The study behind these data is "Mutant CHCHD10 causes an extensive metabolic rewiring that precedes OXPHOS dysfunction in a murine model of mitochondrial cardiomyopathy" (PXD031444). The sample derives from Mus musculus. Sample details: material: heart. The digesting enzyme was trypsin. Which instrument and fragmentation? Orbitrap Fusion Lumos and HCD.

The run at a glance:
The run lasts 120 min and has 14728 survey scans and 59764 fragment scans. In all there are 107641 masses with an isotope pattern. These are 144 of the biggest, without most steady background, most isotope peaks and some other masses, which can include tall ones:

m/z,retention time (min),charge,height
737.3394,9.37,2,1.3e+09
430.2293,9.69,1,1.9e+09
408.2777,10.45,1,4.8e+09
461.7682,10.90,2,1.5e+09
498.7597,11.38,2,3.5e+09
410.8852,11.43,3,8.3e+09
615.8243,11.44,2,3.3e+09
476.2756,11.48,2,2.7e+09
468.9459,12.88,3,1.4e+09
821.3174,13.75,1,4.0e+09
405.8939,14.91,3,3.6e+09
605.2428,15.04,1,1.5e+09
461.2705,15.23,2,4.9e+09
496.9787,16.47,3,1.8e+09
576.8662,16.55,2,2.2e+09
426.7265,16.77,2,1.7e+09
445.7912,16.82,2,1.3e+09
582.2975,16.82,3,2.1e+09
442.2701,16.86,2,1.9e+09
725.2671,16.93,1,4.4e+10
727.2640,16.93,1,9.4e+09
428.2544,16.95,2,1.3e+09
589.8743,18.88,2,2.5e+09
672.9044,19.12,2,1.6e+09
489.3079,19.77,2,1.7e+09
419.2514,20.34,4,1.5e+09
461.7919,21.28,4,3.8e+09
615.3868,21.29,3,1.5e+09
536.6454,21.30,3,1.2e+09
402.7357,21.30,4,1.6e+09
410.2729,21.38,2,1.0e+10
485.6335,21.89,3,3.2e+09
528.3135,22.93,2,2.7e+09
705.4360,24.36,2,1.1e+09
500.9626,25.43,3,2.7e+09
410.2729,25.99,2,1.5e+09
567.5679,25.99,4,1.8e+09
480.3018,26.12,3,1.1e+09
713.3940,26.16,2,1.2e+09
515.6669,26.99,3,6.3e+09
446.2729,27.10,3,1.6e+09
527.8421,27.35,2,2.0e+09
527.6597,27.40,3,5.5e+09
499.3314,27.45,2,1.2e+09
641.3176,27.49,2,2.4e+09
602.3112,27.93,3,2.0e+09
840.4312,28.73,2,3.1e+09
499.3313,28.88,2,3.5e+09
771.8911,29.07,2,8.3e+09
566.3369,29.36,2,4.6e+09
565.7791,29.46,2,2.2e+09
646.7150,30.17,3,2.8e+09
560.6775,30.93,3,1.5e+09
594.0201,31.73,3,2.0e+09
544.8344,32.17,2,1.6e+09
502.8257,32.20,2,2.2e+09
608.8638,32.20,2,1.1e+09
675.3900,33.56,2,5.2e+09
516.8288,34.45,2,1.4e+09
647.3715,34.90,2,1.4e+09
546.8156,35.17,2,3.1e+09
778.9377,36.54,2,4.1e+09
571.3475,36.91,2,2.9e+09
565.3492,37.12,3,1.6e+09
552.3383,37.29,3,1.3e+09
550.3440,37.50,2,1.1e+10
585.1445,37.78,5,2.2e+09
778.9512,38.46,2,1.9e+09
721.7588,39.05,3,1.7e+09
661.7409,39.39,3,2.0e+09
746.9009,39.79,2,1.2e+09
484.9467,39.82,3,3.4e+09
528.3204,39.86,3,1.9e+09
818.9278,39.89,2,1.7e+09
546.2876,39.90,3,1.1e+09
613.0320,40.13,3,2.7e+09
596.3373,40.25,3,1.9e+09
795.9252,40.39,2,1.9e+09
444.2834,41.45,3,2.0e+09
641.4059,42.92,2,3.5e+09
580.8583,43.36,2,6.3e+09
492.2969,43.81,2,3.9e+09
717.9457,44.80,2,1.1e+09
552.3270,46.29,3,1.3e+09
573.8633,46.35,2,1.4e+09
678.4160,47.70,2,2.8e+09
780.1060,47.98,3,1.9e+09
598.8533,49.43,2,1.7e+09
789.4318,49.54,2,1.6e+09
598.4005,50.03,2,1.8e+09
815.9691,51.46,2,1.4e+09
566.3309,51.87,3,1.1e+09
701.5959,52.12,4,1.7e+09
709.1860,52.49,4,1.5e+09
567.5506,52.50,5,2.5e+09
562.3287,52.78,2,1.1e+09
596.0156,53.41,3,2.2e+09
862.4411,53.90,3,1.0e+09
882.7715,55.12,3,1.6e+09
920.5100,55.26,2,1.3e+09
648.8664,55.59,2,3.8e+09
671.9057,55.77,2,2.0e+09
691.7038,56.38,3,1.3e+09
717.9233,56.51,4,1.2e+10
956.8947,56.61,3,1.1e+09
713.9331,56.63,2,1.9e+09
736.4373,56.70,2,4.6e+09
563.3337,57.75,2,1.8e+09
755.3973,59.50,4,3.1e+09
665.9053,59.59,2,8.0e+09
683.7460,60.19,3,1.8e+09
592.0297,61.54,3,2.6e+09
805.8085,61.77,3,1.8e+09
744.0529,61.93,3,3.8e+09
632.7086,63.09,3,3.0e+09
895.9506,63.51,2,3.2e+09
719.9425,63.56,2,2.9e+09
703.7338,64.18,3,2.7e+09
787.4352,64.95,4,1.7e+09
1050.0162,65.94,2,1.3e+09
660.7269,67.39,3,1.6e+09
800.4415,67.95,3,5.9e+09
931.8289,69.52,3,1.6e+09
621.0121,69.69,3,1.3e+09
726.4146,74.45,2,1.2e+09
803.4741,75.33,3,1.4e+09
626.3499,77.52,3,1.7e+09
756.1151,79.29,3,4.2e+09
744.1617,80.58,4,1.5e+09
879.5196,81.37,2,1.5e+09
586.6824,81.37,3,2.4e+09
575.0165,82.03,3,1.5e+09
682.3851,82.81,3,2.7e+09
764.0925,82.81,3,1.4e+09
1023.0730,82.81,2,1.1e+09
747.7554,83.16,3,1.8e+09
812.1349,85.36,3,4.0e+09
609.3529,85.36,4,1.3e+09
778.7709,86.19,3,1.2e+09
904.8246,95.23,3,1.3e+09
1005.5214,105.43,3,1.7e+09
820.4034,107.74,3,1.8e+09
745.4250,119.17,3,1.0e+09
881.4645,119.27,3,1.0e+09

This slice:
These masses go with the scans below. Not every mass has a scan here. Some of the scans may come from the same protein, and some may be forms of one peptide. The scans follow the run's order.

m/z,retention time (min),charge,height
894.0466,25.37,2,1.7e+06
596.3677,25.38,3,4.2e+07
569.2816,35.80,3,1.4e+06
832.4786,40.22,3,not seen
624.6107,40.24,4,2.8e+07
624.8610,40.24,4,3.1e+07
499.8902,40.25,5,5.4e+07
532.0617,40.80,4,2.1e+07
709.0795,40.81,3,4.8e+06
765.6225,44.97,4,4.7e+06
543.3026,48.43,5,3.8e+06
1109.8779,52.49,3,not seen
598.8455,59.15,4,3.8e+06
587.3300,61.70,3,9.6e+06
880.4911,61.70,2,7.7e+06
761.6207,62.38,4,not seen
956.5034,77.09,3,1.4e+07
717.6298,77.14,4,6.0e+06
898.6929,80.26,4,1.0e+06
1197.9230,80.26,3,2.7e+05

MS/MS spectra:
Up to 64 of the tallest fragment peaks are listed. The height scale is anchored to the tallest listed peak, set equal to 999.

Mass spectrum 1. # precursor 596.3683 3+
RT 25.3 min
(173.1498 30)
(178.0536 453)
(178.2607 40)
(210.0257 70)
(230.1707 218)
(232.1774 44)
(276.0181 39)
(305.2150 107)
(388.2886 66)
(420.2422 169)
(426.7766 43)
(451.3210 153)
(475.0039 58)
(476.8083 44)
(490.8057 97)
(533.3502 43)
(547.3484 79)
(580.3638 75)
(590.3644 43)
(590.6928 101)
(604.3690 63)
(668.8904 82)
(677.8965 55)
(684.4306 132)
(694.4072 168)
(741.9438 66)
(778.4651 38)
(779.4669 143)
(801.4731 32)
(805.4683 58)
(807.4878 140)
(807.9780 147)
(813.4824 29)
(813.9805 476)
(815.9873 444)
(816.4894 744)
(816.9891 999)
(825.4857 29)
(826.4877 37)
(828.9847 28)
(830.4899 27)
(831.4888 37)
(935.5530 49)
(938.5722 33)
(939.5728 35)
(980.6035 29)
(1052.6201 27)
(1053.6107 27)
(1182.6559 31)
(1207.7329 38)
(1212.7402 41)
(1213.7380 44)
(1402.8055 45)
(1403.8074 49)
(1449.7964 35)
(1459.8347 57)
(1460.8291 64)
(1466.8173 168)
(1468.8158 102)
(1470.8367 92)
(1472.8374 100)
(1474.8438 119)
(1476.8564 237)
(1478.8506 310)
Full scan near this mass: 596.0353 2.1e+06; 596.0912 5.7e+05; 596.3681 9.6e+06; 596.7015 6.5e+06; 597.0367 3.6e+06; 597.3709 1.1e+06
What it could be:
1. (tmtpro)-DK(tmtpro)QLNEK(tmtpro)	99%
From: ADP-ribose glycohydrolase MACROD1 (Macrod1, Q922B1)
Fragment matches: 305.2150 is tag ion, 420.2422 is b1, 426.7766 is b2²⁺, 451.3210 is y1, 490.8057 is b3²⁺, 547.3484 is b4²⁺, 580.3638 is y2, 590.3644 is p-H2O³⁺, 590.6928 is p-NH3³⁺, 604.3690 is b5²⁺, 668.8904 is b6²⁺, 684.4306 is y6²⁺, 694.4072 is y3, 807.4878 is y4, 935.5530 is y5, 980.6035 is b3, 1207.7329 is b5

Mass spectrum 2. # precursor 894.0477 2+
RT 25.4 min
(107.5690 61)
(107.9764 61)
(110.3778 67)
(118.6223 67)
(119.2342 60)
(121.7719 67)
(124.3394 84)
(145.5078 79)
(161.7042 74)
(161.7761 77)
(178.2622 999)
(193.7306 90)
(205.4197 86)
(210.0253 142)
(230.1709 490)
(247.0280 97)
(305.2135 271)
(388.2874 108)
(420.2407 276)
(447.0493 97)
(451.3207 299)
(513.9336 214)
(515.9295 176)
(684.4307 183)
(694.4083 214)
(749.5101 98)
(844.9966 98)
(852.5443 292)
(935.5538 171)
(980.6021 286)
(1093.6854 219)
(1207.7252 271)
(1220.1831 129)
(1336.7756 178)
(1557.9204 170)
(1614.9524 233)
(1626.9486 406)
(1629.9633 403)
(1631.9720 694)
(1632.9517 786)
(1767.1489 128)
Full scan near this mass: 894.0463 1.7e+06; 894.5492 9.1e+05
The same neutral mass as scan 1, in a different charge state and at about the same time. Recurring here: that scan's b1, b3, b5, y1, y3, y5 and y6²⁺.
What it could be:
1. (tmtpro)-DK(tmtpro)QLNEK(tmtpro)	95%
From: ADP-ribose glycohydrolase MACROD1 (Macrod1, Q922B1)
Fragment matches: 305.2135 is tag ion, 420.2407 is b1, 451.3207 is y1, 684.4307 is y6²⁺, 694.4083 is y3, 852.5443 is b2, 935.5538 is y5, 980.6021 is b3, 1093.6854 is b4, 1207.7252 is b5, 1336.7756 is b6

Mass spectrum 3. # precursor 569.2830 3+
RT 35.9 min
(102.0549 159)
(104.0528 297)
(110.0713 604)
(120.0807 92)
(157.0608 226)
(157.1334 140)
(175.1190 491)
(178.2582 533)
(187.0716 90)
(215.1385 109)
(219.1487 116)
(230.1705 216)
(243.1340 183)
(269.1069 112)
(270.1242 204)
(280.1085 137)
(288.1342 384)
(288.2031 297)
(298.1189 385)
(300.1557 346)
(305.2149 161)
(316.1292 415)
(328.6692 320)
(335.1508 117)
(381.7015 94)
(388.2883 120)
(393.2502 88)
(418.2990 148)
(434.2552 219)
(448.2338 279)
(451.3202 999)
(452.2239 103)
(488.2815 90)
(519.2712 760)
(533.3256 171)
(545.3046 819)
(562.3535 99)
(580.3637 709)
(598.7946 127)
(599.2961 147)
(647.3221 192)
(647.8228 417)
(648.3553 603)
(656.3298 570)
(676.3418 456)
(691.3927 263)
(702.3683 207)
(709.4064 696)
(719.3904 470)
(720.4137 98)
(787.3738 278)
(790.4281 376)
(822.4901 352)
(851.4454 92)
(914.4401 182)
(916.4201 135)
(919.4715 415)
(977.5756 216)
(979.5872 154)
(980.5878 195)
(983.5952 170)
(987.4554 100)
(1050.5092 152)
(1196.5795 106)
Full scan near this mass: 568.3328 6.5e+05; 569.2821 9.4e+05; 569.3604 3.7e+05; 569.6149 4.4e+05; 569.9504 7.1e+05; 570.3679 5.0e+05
What it could be:
1. (tmtpro)-EVDAAEMHAIC(cam)R	99%
From: Extracellular superoxide dismutase [Cu-Zn] (Sod3, O09164)
Fragment matches: 102.0549 is immonium E, 104.0528 is immonium M, 110.0713 is immonium H, 175.1190 is y1, 305.2149 is tag ion, 328.6692 is y5²⁺, 335.1508 is y2, 434.2552 is b1, 448.2338 is y3, 519.2712 is y4, 533.3256 is b2, 648.3553 is b3, 656.3298 is y5, 691.3927 is a4, 719.3904 is b4, 787.3738 is y6, 790.4281 is b5, 916.4201 is y7, 919.4715 is b6, 987.4554 is y8, 1050.5092 is b7

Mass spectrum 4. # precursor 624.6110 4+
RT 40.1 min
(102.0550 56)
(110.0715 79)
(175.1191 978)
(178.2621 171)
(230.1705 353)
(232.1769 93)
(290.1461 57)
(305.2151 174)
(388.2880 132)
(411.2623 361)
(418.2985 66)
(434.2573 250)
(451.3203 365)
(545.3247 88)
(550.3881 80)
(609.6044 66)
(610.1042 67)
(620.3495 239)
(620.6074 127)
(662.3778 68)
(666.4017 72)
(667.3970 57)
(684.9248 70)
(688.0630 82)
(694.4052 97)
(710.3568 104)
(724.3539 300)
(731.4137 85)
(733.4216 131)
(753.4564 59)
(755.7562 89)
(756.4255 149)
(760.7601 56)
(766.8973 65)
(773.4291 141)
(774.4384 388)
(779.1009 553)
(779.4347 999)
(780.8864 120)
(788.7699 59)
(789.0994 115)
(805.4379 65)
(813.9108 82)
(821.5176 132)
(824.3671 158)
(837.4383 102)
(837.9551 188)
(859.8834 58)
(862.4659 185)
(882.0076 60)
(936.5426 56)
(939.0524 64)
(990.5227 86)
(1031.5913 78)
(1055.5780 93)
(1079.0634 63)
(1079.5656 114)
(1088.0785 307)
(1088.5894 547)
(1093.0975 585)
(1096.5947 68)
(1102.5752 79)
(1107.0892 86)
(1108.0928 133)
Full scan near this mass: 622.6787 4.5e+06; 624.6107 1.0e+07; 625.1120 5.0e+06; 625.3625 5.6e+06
What it could be:
1. (tmtpro)-EWLEQHK(tmtpro)DK(tmtpro)VDR	99%
From: ADP-ribose glycohydrolase MACROD1 (Macrod1, Q922B1)
Fragment matches: 102.0550 is immonium E, 110.0715 is immonium H, 175.1191 is y1, 290.1461 is y2, 305.2151 is tag ion, 411.2623 is y4²⁺, 434.2573 is b1, 545.3247 is y8³⁺, 620.3495 is p-NH3⁴⁺, 684.9248 is y6²⁺, 688.0630 is y11³⁺, 733.4216 is b3, 753.4564 is y7²⁺, 774.4384 is b11³⁺, 821.5176 is y4, 837.9551 is b8²⁺, 862.4659 is b4, 882.0076 is y9²⁺, 936.5426 is y5, 990.5227 is b5, 1031.5913 is y11²⁺

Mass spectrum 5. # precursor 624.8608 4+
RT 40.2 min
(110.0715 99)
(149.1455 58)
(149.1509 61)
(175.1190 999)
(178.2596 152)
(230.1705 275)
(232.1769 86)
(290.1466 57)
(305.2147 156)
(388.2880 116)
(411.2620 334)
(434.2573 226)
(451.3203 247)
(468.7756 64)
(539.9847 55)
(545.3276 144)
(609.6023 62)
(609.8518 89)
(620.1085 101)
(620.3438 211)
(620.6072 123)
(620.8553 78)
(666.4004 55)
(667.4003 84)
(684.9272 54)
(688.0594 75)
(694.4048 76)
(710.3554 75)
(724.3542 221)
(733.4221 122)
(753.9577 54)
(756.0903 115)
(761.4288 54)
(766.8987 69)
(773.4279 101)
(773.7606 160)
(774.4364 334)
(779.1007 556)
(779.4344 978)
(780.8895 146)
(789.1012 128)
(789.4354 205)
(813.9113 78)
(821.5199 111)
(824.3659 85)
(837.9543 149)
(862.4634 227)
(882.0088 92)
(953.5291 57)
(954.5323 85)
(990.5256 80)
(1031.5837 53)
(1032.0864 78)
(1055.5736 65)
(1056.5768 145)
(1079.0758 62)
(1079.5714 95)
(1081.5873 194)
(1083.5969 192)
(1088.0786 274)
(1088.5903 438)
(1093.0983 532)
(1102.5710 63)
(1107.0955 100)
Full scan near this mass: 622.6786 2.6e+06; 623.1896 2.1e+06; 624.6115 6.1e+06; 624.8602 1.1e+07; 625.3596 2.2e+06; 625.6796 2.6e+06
What it could be:
1. (tmtpro)-EWLEQHK(tmtpro)DK(tmtpro)VDR at M+1	99%
From: ADP-ribose glycohydrolase MACROD1 (Macrod1, Q922B1)
Fragment matches: 110.0715 is immonium H, 175.1190 is y1, 290.1466 is y2, 305.2147 is tag ion, 411.2620 is y4²⁺, 434.2573 is b1, 468.7756 is y5²⁺, 545.3276 is y8³⁺, 620.1085 is p-H2O⁴⁺, 620.3438 is b2, 684.9272 is y6²⁺, 688.0594 is y11³⁺, 733.4221 is b3, 774.4364 is b11³⁺, 821.5199 is y4, 837.9543 is b8²⁺, 862.4634 is b4, 882.0088 is y9²⁺, 990.5256 is b5, 1031.5837 is y11²⁺, 1032.0864 is y11²⁺ iso1

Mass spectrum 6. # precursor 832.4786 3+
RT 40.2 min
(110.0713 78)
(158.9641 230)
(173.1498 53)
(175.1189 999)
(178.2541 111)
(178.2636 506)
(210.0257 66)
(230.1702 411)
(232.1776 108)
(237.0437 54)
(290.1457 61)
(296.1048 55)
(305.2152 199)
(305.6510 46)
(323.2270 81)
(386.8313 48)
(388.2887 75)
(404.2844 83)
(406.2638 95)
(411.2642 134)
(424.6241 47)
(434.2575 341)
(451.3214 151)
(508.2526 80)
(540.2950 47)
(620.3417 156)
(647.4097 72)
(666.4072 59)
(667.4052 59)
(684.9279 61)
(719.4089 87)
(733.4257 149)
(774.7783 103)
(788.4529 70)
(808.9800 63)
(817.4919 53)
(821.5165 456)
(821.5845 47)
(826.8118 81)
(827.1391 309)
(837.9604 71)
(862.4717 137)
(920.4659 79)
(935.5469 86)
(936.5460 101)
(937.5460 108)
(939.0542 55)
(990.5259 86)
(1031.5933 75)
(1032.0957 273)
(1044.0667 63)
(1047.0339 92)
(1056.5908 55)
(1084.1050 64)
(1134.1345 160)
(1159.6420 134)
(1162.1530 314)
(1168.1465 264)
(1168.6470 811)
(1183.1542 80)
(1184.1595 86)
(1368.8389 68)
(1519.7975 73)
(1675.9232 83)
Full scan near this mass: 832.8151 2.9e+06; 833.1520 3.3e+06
The same neutral mass as scan 4, at another charge and at about the same time. Shared peaks include that scan's b8²⁺, y1, y2, y4, y4²⁺, y5, y6²⁺ and y11²⁺.
What it could be:
1. (tmtpro)-EWLEQHK(tmtpro)DK(tmtpro)VDR	99%
From: ADP-ribose glycohydrolase MACROD1 (Macrod1, Q922B1)
Fragment matches: 110.0713 is immonium H, 175.1189 is y1, 290.1457 is y2, 305.2152 is tag ion, 406.2638 is a1, 411.2642 is y4²⁺, 434.2575 is b1, 508.2526 is LEQH internal, 620.3417 is b2, 647.4097 is DK(tmtpro)V internal, 684.9279 is y6²⁺, 733.4257 is b3, 808.9800 is y8-NH3²⁺, 817.4919 is y8²⁺, 821.5165 is y4, 826.8118 is p-NH3³⁺, 837.9604 is b8²⁺, 862.4717 is b4, 936.5460 is y5, 937.5460 is y5 iso1, 990.5259 is b5, 1031.5933 is y11²⁺, 1368.8389 is y6

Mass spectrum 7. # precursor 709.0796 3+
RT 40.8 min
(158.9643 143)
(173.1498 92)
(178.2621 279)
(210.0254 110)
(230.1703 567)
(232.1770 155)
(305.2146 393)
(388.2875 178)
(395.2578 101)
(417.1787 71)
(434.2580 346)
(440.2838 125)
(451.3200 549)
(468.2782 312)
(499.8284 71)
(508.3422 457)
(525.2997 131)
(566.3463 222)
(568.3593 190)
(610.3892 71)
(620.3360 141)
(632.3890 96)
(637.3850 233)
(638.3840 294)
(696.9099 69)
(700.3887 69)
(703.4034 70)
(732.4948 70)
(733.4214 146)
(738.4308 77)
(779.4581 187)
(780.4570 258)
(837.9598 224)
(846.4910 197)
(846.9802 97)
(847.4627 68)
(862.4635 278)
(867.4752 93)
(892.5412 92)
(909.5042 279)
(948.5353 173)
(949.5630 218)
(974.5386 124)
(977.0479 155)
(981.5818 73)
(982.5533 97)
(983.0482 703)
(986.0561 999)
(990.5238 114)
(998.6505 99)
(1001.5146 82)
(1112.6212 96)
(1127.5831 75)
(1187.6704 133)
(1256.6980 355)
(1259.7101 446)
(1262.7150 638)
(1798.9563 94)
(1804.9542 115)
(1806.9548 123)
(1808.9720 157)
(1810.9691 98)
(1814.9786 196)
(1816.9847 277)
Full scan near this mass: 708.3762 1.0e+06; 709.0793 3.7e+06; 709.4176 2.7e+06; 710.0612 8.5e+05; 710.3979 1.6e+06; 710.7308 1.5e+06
Compared with scan 6, this peptide measures about 370.20 Da lighter. Recurring here: scan 6's b1, b2, b3, b4, b5 and b8²⁺. Shifted by that mass, divided by the ion's charge: scan 6's y4 to 451.3200 (y1 here), y5 to 566.3463 (y2 here), y6 to 998.6505 (y3 here), y6²⁺ to 499.8284 (y3²⁺ here), y8²⁺ to 632.3890 (y5²⁺ here).
What it could be:
1. (tmtpro)-EWLEQHK(tmtpro)DK(tmtpro)	99%
From: ADP-ribose glycohydrolase MACROD1 (Macrod1, Q922B1)
Fragment matches: 305.2146 is tag ion, 434.2580 is b1, 451.3200 is y1, 499.8284 is y3²⁺, 566.3463 is y2, 568.3593 is y4²⁺, 620.3360 is b2, 632.3890 is y5²⁺, 696.9099 is y6²⁺, 703.4034 is p-NH3³⁺, 733.4214 is b3, 837.9598 is b8²⁺, 846.4910 is y8²⁺, 862.4635 is b4, 990.5238 is b5, 998.6505 is y3, 1127.5831 is b6

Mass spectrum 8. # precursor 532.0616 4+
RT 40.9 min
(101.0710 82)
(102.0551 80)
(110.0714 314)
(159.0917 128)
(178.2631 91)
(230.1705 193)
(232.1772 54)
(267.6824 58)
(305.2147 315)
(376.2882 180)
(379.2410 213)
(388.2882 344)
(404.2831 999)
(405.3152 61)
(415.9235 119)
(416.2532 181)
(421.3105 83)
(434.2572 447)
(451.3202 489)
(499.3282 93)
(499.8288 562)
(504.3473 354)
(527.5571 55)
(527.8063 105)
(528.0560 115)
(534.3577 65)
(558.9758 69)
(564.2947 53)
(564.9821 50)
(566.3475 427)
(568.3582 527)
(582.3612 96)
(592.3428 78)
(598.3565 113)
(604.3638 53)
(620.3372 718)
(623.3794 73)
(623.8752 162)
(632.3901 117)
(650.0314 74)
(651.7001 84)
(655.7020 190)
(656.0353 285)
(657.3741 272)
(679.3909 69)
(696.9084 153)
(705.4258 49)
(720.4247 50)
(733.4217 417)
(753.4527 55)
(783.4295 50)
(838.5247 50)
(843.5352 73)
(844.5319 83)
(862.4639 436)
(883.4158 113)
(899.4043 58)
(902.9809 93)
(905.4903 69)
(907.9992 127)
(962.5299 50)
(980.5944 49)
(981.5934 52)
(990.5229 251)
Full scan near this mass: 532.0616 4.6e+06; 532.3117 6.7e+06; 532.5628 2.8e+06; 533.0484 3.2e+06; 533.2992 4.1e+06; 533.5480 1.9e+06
The same neutral mass as scan 7, in a different charge state and at about the same time. The peaks in common include that scan's b4, b5, y1, y2, y3²⁺, y4²⁺, y5²⁺ and y6²⁺.
What it could be:
1. (tmtpro)-EWLEQHK(tmtpro)DK(tmtpro)	99%
From: ADP-ribose glycohydrolase MACROD1 (Macrod1, Q922B1)
Fragment matches: 101.0710 is immonium Q, 102.0551 is immonium E, 110.0714 is immonium H, 159.0917 is immonium W, 305.2147 is tag ion, 379.2410 is y4³⁺, 434.2572 is b1, 451.3202 is y1, 499.8288 is y3²⁺, 527.5571 is p-H2O⁴⁺, 527.8063 is p-NH3⁴⁺, 528.0560 is p-NH3⁴⁺ iso1, 558.9758 is b8³⁺, 564.2947 is b6²⁺, 566.3475 is y2, 568.3582 is y4²⁺, 592.3428 is a2, 620.3372 is b2, 623.3794 is y5-H2O²⁺, 623.8752 is y5-NH3²⁺, 632.3901 is y5²⁺, 696.9084 is y6²⁺, 705.4258 is a3, 733.4217 is b3, 753.4527 is y7²⁺, 862.4639 is b4, 962.5299 is a5, 990.5229 is b5

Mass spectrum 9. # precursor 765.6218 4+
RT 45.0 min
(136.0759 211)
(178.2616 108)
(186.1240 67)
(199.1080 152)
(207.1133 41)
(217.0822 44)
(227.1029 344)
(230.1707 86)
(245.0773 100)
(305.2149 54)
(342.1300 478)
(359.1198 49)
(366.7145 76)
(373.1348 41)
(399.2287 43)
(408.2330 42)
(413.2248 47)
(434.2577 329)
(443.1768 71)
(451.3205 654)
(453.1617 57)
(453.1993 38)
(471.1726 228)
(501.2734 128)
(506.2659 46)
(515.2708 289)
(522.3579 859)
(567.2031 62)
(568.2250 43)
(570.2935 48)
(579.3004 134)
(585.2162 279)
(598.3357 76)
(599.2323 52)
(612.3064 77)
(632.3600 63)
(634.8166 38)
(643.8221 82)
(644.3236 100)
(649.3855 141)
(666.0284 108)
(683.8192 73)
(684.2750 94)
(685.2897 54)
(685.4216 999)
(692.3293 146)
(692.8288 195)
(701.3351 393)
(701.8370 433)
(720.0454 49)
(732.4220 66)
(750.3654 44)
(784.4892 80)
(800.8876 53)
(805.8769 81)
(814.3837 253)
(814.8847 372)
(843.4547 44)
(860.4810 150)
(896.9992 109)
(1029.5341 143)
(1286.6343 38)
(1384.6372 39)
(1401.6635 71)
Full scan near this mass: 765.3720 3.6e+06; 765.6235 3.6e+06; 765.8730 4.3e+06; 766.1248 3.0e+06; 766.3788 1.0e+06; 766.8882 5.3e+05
What it could be:
1. (tmtpro)-EPTM(ox)QWQEDPEPEDENVYAK(tmtpro)	90%
From: NADH dehydrogenase [ubiquinone] 1 beta subcomplex subunit 11, mitochondrial (Ndufb11, O09111)
Fragment matches: 136.0759 is immonium Y, 305.2149 is tag ion, 342.1300 is EDP internal, 359.1198 is DEN internal, 373.1348 is QED internal, 434.2577 is b1, 451.3205 is y1, 453.1993 is PEPE internal, 471.1726 is EDPE internal, 522.3579 is y2, 568.2250 is PEPED internal, 585.2162 is PEDEN internal, 632.3600 is b3, 685.4216 is y3, 784.4892 is y4, 843.4547 is b5-CH4SO, 1029.5341 is b6-CH4SO, 1286.6343 is b8-CH4SO, 1401.6635 is b9-CH4SO

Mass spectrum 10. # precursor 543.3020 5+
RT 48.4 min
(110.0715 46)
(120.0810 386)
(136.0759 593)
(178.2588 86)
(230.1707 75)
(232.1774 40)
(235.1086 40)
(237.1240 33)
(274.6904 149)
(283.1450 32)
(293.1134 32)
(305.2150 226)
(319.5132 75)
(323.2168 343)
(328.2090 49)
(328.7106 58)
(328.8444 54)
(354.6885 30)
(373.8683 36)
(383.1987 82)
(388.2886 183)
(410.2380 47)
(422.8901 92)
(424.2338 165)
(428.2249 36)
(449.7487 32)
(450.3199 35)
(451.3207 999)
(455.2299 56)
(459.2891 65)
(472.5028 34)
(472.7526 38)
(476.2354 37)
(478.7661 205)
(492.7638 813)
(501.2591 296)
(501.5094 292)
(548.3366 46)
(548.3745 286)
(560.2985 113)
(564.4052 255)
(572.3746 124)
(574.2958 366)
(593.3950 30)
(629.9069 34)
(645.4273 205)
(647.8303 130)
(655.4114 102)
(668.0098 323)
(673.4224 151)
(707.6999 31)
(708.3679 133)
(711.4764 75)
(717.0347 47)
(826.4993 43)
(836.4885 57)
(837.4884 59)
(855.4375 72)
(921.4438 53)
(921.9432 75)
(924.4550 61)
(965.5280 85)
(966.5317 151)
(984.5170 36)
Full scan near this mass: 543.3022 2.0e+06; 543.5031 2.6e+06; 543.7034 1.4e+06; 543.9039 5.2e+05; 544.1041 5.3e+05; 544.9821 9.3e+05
What it could be:
1. (tmtpro)-QREEHYFC(cam)K(tmtpro)DFIK(tmtpro)	99%
From: ADP-ribose glycohydrolase MACROD1 (Macrod1, Q922B1)
Fragment matches: 110.0715 is immonium H, 120.0810 is immonium F, 136.0759 is immonium Y, 305.2150 is tag ion, 328.8444 is b5³⁺, 383.1987 is b6³⁺, 424.2338 is b4²⁺, 451.3207 is y1, 492.7638 is b5²⁺, 548.3366 is K(tmtpro)D internal, 564.4052 is y2, 574.2958 is b6²⁺, 629.9069 is y5²⁺, 647.8303 is b7²⁺, 668.0098 is b10³⁺, 708.3679 is C(cam)K(tmtpro)D internal, 711.4764 is y3, 717.0347 is b11³⁺, 826.4993 is y4, 855.4375 is FC(cam)K(tmtpro)D internal, 984.5170 is b5

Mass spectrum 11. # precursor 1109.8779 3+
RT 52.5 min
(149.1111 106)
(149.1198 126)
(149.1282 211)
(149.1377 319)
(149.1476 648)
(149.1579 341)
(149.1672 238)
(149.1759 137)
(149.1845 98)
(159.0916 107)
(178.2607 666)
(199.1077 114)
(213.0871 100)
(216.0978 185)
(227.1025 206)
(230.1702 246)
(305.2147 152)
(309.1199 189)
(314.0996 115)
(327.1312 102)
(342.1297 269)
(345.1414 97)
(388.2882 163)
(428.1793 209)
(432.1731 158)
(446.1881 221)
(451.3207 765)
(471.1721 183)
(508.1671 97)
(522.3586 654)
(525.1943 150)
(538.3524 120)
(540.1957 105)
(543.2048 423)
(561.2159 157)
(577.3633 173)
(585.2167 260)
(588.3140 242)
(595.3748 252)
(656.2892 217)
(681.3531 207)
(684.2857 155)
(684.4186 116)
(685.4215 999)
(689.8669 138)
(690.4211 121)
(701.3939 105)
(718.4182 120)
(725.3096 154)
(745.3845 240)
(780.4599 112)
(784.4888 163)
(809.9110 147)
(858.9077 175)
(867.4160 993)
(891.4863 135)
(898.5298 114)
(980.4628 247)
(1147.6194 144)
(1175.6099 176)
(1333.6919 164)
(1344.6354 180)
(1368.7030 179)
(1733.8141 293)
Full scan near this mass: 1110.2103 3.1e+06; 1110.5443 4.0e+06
Relative to scan 9, the neutral mass is about 268.15 Da heavier. Recurring here: scan 9's y1, y2, y3 and y4.
What it could be:
1. (tmtpro)-QREPTMQWQEDPEPEDENVYAK(tmtpro)	99%
From: NADH dehydrogenase [ubiquinone] 1 beta subcomplex subunit 11, mitochondrial (Ndufb11, O09111)
Fragment matches: 159.0916 is immonium W, 199.1077 is PT internal, 213.0871 is DP internal, 227.1025 is EP internal, 305.2147 is tag ion, 342.1297 is EDP internal, 446.1881 is MQW internal, 451.3207 is y1, 471.1721 is EDPE internal, 522.3586 is y2, 585.2167 is PEDEN internal, 588.3140 is b7²⁺, 681.3531 is b8²⁺, 684.2857 is PEDENV internal, 685.4215 is y3, 690.4211 is a3, 701.3939 is b3-NH3, 718.4182 is b3, 745.3845 is b9²⁺, 784.4888 is y4, 809.9110 is b10²⁺, 858.9077 is b11-NH3²⁺, 867.4160 is b11²⁺, 898.5298 is y5, 980.4628 is b13²⁺, 1147.6194 is a7, 1175.6099 is b7, 1368.7030 is y9, 1733.8141 is b11

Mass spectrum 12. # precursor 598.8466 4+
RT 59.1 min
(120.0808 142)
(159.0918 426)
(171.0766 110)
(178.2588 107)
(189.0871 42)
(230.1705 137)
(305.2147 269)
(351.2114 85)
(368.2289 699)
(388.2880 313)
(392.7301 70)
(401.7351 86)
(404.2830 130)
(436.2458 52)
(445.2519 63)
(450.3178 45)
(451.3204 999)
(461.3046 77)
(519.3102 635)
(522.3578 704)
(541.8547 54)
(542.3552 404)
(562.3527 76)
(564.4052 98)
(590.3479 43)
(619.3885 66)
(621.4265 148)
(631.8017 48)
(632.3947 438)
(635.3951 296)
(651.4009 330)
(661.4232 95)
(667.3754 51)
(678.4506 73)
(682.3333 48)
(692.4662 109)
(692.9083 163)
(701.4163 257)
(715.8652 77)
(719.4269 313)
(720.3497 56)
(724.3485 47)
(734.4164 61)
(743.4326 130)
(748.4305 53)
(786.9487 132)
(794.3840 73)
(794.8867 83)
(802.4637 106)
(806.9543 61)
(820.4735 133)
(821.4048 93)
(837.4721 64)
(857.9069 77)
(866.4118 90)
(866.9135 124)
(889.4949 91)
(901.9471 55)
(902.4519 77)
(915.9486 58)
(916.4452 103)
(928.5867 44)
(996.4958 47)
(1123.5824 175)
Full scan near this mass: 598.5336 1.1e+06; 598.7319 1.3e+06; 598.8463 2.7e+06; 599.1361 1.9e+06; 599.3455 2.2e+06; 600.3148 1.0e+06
What it could be:
1. (tmtpro)-VDLSTSTDWK(tmtpro)EAK(tmtpro)	99%
From: ADP-ribose glycohydrolase MACROD1 (Macrod1, Q922B1)
Fragment matches: 159.0918 is immonium W, 171.0766 is ST-H2O internal, 189.0871 is ST internal, 305.2147 is tag ion, 404.2830 is b1, 451.3204 is y1, 519.3102 is b2, 522.3578 is y2, 542.3552 is y4²⁺, 562.3527 is K(tmtpro)E internal, 619.3885 is WK(tmtpro) internal, 632.3947 is b3, 635.3951 is y5²⁺, 651.4009 is y3, 692.9083 is y6²⁺, 701.4163 is b4-H2O, 719.4269 is b4, 734.4164 is DWK(tmtpro) internal, 743.4326 is y7²⁺, 748.4305 is WK(tmtpro)E internal, 786.9487 is y8²⁺, 802.4637 is b5-H2O, 820.4735 is b5, 837.4721 is y9²⁺, 889.4949 is b6-H2O, 1123.5824 is b8

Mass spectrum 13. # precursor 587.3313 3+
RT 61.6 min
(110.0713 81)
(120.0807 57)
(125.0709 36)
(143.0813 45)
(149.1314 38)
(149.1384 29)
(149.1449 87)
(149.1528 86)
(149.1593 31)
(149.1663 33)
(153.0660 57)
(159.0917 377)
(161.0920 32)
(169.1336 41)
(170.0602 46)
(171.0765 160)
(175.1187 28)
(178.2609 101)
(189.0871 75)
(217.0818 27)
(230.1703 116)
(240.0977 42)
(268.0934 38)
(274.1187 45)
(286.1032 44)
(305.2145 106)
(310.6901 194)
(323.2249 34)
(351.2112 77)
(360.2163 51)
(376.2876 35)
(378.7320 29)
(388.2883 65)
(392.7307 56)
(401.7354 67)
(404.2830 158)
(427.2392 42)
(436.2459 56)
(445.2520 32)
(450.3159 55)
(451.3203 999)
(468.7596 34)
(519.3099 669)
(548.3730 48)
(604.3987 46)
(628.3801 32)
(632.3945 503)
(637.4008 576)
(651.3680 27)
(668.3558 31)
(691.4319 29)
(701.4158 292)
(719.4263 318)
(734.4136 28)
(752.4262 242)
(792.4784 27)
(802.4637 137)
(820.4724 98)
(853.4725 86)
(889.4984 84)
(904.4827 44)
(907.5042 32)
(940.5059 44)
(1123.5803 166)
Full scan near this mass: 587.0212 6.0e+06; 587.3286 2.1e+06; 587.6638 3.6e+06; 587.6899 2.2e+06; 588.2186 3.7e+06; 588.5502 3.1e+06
Relative to scan 12, the neutral mass is about 632.39 Da lighter. The peaks in common include that scan's b1, b2, b3, b4, b5, b8 and y1. Moved by the same mass, divided by the ion's charge: that scan's y7²⁺ to 427.2392 (y4²⁺ here).
What it could be:
1. (tmtpro)-VDLSTSTDWK(tmtpro)	99%
From: ADP-ribose glycohydrolase MACROD1 (Macrod1, Q922B1)
Fragment matches: 159.0917 is immonium W, 161.0920 is ST-CO internal, 171.0765 is ST-H2O internal, 189.0871 is ST internal, 217.0818 is TD internal, 305.2145 is tag ion, 310.6901 is y2-NH3²⁺, 376.2876 is a1, 404.2830 is b1, 427.2392 is y4²⁺, 451.3203 is y1, 519.3099 is b2, 604.3987 is a3, 632.3945 is b3, 637.4008 is y2, 691.4319 is a4, 701.4158 is b4-H2O, 719.4263 is b4, 734.4136 is y3-H2O, 752.4262 is y3, 792.4784 is a5, 802.4637 is b5-H2O, 820.4724 is b5, 853.4725 is y4, 889.4984 is b6-H2O, 907.5042 is b6, 940.5059 is y5, 1123.5803 is b8

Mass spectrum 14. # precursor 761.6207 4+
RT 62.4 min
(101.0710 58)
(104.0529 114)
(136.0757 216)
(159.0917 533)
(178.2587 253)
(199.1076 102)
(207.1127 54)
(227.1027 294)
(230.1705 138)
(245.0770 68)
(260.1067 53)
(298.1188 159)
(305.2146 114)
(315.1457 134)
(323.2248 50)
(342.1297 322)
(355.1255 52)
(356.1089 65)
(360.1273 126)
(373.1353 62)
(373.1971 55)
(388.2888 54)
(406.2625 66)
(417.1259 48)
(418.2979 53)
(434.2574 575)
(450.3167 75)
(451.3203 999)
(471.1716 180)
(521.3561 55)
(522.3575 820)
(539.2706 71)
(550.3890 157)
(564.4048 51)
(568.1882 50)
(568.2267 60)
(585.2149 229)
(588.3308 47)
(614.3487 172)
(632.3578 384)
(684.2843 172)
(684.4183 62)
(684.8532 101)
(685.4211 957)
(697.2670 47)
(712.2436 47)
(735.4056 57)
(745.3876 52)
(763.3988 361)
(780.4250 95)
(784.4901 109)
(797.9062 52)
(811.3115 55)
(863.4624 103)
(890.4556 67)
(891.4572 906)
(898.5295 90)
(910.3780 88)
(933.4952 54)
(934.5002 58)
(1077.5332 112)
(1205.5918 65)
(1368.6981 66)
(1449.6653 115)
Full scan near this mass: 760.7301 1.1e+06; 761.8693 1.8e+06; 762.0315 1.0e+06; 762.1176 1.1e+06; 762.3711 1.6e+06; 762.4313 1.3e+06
Against scan 9, the neutral mass is about 16.00 Da lighter. Shared peaks include scan 9's b1, b3, y1, y2, y3 and y4.
What it could be:
1. (tmtpro)-EPTMQWQEDPEPEDENVYAK(tmtpro)	99%
From: NADH dehydrogenase [ubiquinone] 1 beta subcomplex subunit 11, mitochondrial (Ndufb11, O09111)
Fragment matches: 101.0710 is immonium Q, 104.0529 is immonium M, 136.0757 is immonium Y, 159.0917 is immonium W, 199.1076 is PT internal, 227.1027 is PE internal, 245.0770 is ED internal, 260.1067 is MQ internal, 305.2146 is tag ion, 315.1457 is QW internal, 342.1297 is EDP internal, 355.1255 is QED-H2O internal, 373.1353 is QED internal, 406.2625 is a1, 434.2574 is b1, 451.3203 is y1, 471.1716 is EDPE internal, 522.3575 is y2, 568.2267 is PEPED internal, 585.2149 is PEDEN internal, 614.3487 is b3-H2O, 632.3578 is b3, 684.2843 is PEDENV internal, 684.8532 is y9²⁺, 685.4211 is y3, 697.2670 is PEPEDE internal, 735.4056 is a4, 745.3876 is b4-H2O, 763.3988 is b4, 784.4901 is y4, 797.9062 is y11²⁺, 863.4624 is a5, 891.4572 is b5, 898.5295 is y5, 1077.5332 is b6, 1205.5918 is b7, 1368.6981 is y9, 1449.6653 is b9

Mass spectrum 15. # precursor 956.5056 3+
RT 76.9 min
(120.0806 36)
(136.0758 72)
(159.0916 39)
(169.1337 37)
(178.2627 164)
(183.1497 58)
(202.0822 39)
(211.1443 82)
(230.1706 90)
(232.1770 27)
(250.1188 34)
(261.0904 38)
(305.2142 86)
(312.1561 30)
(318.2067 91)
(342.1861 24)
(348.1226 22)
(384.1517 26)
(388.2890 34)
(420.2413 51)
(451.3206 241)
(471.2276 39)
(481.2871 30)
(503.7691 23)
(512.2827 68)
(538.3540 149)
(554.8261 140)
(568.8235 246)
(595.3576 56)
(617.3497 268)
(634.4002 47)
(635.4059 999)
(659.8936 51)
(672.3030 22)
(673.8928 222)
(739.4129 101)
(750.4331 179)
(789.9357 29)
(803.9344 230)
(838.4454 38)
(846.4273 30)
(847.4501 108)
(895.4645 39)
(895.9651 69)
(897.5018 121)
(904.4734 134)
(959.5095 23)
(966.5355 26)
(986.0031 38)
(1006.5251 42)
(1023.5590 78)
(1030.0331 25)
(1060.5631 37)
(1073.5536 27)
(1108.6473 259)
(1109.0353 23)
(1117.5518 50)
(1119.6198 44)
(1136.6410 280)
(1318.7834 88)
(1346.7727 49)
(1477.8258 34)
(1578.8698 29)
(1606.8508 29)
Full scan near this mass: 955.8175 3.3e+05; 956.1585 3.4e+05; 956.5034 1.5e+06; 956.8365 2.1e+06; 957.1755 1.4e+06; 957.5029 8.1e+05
What it could be:
1. (tmtpro)-YREVNGLPIMESNYFDPSK(tmtpro)	99%
From: NADH dehydrogenase [ubiquinone] 1 beta subcomplex subunit 11, mitochondrial (Ndufb11, O09111)
Fragment matches: 120.0806 is immonium F, 136.0758 is immonium Y, 183.1497 is LP-CO internal, 202.0822 is SN internal, 211.1443 is LP internal, 261.0904 is ME internal, 305.2142 is tag ion, 318.2067 is y3²⁺, 342.1861 is PIM internal, 348.1226 is MES internal, 451.3206 is y1, 471.2276 is PIME internal, 503.7691 is b6-NH3²⁺, 512.2827 is b6²⁺, 538.3540 is y2, 568.8235 is b7²⁺, 617.3497 is b8²⁺, 635.4059 is y3, 672.3030 is PIMESN internal, 673.8928 is b9²⁺, 739.4129 is b10²⁺, 750.4331 is y4, 803.9344 is b11²⁺, 838.4454 is b12-H2O²⁺, 847.4501 is b12²⁺, 895.4645 is b13-H2O²⁺, 895.9651 is b13-NH3²⁺, 897.5018 is y5, 904.4734 is b13²⁺, 966.5355 is b5, 986.0031 is b14²⁺, 1006.5251 is b6-NH3, 1023.5590 is b6, 1060.5631 is y6, 1108.6473 is a7, 1119.6198 is b7-NH3, 1136.6410 is b7, 1318.7834 is a9, 1346.7727 is b9, 1477.8258 is b10, 1578.8698 is a11, 1606.8508 is b11

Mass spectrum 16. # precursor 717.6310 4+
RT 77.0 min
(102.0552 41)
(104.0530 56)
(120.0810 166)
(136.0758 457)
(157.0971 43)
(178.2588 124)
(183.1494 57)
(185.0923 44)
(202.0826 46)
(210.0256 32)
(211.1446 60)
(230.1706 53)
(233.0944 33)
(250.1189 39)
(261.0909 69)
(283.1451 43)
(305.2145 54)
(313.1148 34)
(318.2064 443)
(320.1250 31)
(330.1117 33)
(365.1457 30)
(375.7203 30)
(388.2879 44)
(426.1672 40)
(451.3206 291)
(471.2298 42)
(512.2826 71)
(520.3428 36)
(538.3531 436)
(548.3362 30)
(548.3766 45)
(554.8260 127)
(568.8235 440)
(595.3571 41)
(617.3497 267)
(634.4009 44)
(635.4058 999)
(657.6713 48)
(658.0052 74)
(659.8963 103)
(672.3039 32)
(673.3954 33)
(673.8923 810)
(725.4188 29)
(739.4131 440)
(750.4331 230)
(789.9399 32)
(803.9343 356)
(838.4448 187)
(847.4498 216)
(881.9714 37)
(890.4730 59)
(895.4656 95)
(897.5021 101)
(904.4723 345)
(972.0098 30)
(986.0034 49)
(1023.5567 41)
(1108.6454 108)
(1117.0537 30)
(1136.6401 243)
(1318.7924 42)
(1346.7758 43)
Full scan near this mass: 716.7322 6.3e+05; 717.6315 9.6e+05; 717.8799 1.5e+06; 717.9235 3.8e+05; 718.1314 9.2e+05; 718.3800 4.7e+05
The same neutral mass as scan 15, in a different charge state and at about the same time. Shared peaks include scan 15's b13²⁺, b14²⁺, y1, y2, y3, y3²⁺, y4 and y5.
What it could be:
1. (tmtpro)-YREVNGLPIMESNYFDPSK(tmtpro)	99%
From: NADH dehydrogenase [ubiquinone] 1 beta subcomplex subunit 11, mitochondrial (Ndufb11, O09111)
Fragment matches: 102.0552 is immonium E, 104.0530 is immonium M, 120.0810 is immonium F, 136.0758 is immonium Y, 157.0971 is PS-CO internal, 183.1494 is LP-CO internal, 185.0923 is PS internal, 202.0826 is SN internal, 211.1446 is LP internal, 233.0944 is ME-CO internal, 261.0909 is ME internal, 305.2145 is tag ion, 318.2064 is y3²⁺, 365.1457 is SNY internal, 375.7203 is y4²⁺, 426.1672 is YFD internal, 451.3206 is y1, 471.2298 is PIME internal, 512.2826 is b6²⁺, 520.3428 is y2-H2O, 538.3531 is y2, 568.8235 is b7²⁺, 617.3497 is b8²⁺, 635.4058 is y3, 672.3039 is PIMESN internal, 673.8923 is b9²⁺, 739.4131 is b10²⁺, 750.4331 is y4, 803.9343 is b11²⁺, 838.4448 is b12-H2O²⁺, 847.4498 is b12²⁺, 895.4656 is b13-H2O²⁺, 897.5021 is y5, 904.4723 is b13²⁺, 986.0034 is b14²⁺, 1023.5567 is b6, 1108.6454 is a7, 1117.0537 is b16²⁺, 1136.6401 is b7, 1346.7758 is b9

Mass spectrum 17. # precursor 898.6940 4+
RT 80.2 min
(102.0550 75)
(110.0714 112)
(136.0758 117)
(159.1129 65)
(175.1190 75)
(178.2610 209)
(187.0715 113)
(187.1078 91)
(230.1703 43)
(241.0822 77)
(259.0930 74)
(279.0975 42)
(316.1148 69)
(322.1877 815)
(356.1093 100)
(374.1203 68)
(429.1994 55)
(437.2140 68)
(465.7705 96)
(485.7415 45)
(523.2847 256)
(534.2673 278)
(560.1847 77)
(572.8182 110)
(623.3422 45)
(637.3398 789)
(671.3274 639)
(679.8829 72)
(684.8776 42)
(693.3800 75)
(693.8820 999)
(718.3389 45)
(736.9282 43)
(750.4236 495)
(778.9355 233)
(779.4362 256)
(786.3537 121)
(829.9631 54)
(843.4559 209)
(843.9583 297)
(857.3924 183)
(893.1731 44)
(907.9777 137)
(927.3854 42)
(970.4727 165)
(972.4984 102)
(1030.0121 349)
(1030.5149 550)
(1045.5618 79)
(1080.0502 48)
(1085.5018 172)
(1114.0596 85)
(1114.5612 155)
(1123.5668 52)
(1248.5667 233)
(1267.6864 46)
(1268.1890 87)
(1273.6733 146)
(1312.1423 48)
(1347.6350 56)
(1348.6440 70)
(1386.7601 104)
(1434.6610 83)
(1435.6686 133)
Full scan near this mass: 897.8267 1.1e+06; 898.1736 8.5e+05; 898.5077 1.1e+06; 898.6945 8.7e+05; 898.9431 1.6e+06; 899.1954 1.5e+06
What it could be:
1. (tmtpro)-LRPSGDDVELIGEEEDVSVYDIADHPDFR	99%
From: (E3-independent) E2 ubiquitin-conjugating enzyme UBE2O (Ube2o, Q6ZPJ3)
Fragment matches: 102.0550 is immonium E, 110.0714 is immonium H, 136.0758 is immonium Y, 159.1129 is VS-CO internal, 175.1190 is y1, 187.0715 is GE internal, 187.1078 is VS internal, 241.0822 is EE-H2O internal, 259.0930 is EE internal, 279.0975 is YD internal, 316.1148 is GEE internal, 322.1877 is y2, 356.1093 is EED-H2O internal, 374.1203 is EED internal, 429.1994 is y7²⁺, 437.2140 is y3, 465.7705 is b6²⁺, 485.7415 is y8²⁺, 523.2847 is b7²⁺, 534.2673 is y4, 572.8182 is b8²⁺, 637.3398 is b9²⁺, 671.3274 is y5, 684.8776 is b10-H2O²⁺, 693.8820 is b10²⁺, 750.4236 is b11²⁺, 778.9355 is b12²⁺, 779.4362 is b12²⁺ iso1, 786.3537 is y6, 843.4559 is b13²⁺, 843.9583 is b13²⁺ iso1, 857.3924 is y7, 907.9777 is b14²⁺, 970.4727 is y8, 972.4984 is b15²⁺, 1030.0121 is b16²⁺, 1030.5149 is b16²⁺ iso1, 1045.5618 is b7, 1085.5018 is y9, 1114.0596 is b18-H2O²⁺, 1114.5612 is b18-H2O²⁺ iso1, 1248.5667 is y10, 1273.6733 is b9, 1347.6350 is y11, 1348.6440 is y11 iso1, 1386.7601 is b10, 1434.6610 is y12, 1435.6686 is y12 iso1

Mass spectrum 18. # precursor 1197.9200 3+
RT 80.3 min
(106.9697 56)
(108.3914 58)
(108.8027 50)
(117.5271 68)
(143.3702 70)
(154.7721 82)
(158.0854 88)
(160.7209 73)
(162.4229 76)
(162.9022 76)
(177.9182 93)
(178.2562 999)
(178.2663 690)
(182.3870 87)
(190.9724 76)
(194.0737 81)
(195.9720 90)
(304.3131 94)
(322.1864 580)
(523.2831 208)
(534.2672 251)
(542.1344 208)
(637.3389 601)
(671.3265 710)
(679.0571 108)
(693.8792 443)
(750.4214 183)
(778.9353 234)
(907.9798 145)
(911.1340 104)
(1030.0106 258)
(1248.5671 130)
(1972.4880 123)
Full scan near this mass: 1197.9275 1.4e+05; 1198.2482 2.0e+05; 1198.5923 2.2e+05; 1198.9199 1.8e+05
The same neutral mass as scan 17, in a different charge state and at about the same time. Shared peaks include that scan's b11²⁺, b12²⁺, b14²⁺, b16²⁺, y2, y4, y5 and y10.
What it could be:
1. (tmtpro)-LRPSGDDVELIGEEEDVSVYDIADHPDFR	90%
From: (E3-independent) E2 ubiquitin-conjugating enzyme UBE2O (Ube2o, Q6ZPJ3)
Fragment matches: 322.1864 is y2, 523.2831 is b7²⁺, 534.2672 is y4, 637.3389 is b9²⁺, 671.3265 is y5, 693.8792 is b10²⁺, 750.4214 is b11²⁺, 778.9353 is b12²⁺, 907.9798 is b14²⁺, 1030.0106 is b16²⁺, 1248.5671 is y10

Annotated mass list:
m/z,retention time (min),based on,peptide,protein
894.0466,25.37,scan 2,(tmtpro)-DK(tmtpro)QLNEK(tmtpro),Macrod1
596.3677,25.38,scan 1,(tmtpro)-DK(tmtpro)QLNEK(tmtpro),Macrod1
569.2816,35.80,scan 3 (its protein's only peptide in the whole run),(tmtpro)-EVDAAEMHAIC(cam)R,Sod3 (rests on one peptide)
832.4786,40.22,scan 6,(tmtpro)-EWLEQHK(tmtpro)DK(tmtpro)VDR,Macrod1
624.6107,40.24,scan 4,(tmtpro)-EWLEQHK(tmtpro)DK(tmtpro)VDR,Macrod1
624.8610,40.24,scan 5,(tmtpro)-EWLEQHK(tmtpro)DK(tmtpro)VDR at M+1,Macrod1
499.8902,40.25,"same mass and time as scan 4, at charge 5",(tmtpro)-EWLEQHK(tmtpro)DK(tmtpro)VDR,Macrod1
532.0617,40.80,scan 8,(tmtpro)-EWLEQHK(tmtpro)DK(tmtpro),Macrod1
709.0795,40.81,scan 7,(tmtpro)-EWLEQHK(tmtpro)DK(tmtpro),Macrod1
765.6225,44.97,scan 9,(tmtpro)-EPTM(ox)QWQEDPEPEDENVYAK(tmtpro),Ndufb11
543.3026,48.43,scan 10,(tmtpro)-QREEHYFC(cam)K(tmtpro)DFIK(tmtpro),Macrod1
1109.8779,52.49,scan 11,(tmtpro)-QREPTMQWQEDPEPEDENVYAK(tmtpro),Ndufb11
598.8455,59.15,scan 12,(tmtpro)-VDLSTSTDWK(tmtpro)EAK(tmtpro),Macrod1
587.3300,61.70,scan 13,(tmtpro)-VDLSTSTDWK(tmtpro),Macrod1
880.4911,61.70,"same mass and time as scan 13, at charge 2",(tmtpro)-VDLSTSTDWK(tmtpro),Macrod1
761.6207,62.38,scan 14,(tmtpro)-EPTMQWQEDPEPEDENVYAK(tmtpro),Ndufb11
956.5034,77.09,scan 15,(tmtpro)-YREVNGLPIMESNYFDPSK(tmtpro),Ndufb11
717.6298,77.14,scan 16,(tmtpro)-YREVNGLPIMESNYFDPSK(tmtpro),Ndufb11
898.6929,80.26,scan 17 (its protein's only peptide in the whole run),(tmtpro)-LRPSGDDVELIGEEEDVSVYDIADHPDFR,Ube2o (rests on one peptide)
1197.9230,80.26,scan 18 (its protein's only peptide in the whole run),(tmtpro)-LRPSGDDVELIGEEEDVSVYDIADHPDFR,Ube2o (rests on one peptide)

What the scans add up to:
- Scans 1, 2, 4, 5, 6, 7, 8, 10, 12 and 13: 6 peptides of ADP-ribose glycohydrolase MACROD1 (Macrod1, Q922B1). These scans cover residues 85-97, 107-119, 145-151 and 287-298 of its 323 residues.
- Scans 9, 11, 14, 15 and 16: 3 peptides of NADH dehydrogenase [ubiquinone] 1 beta subcomplex subunit 11, mitochondrial (Ndufb11, O09111). These scans cover residues 46-67 and 126-144 of its 151 residues.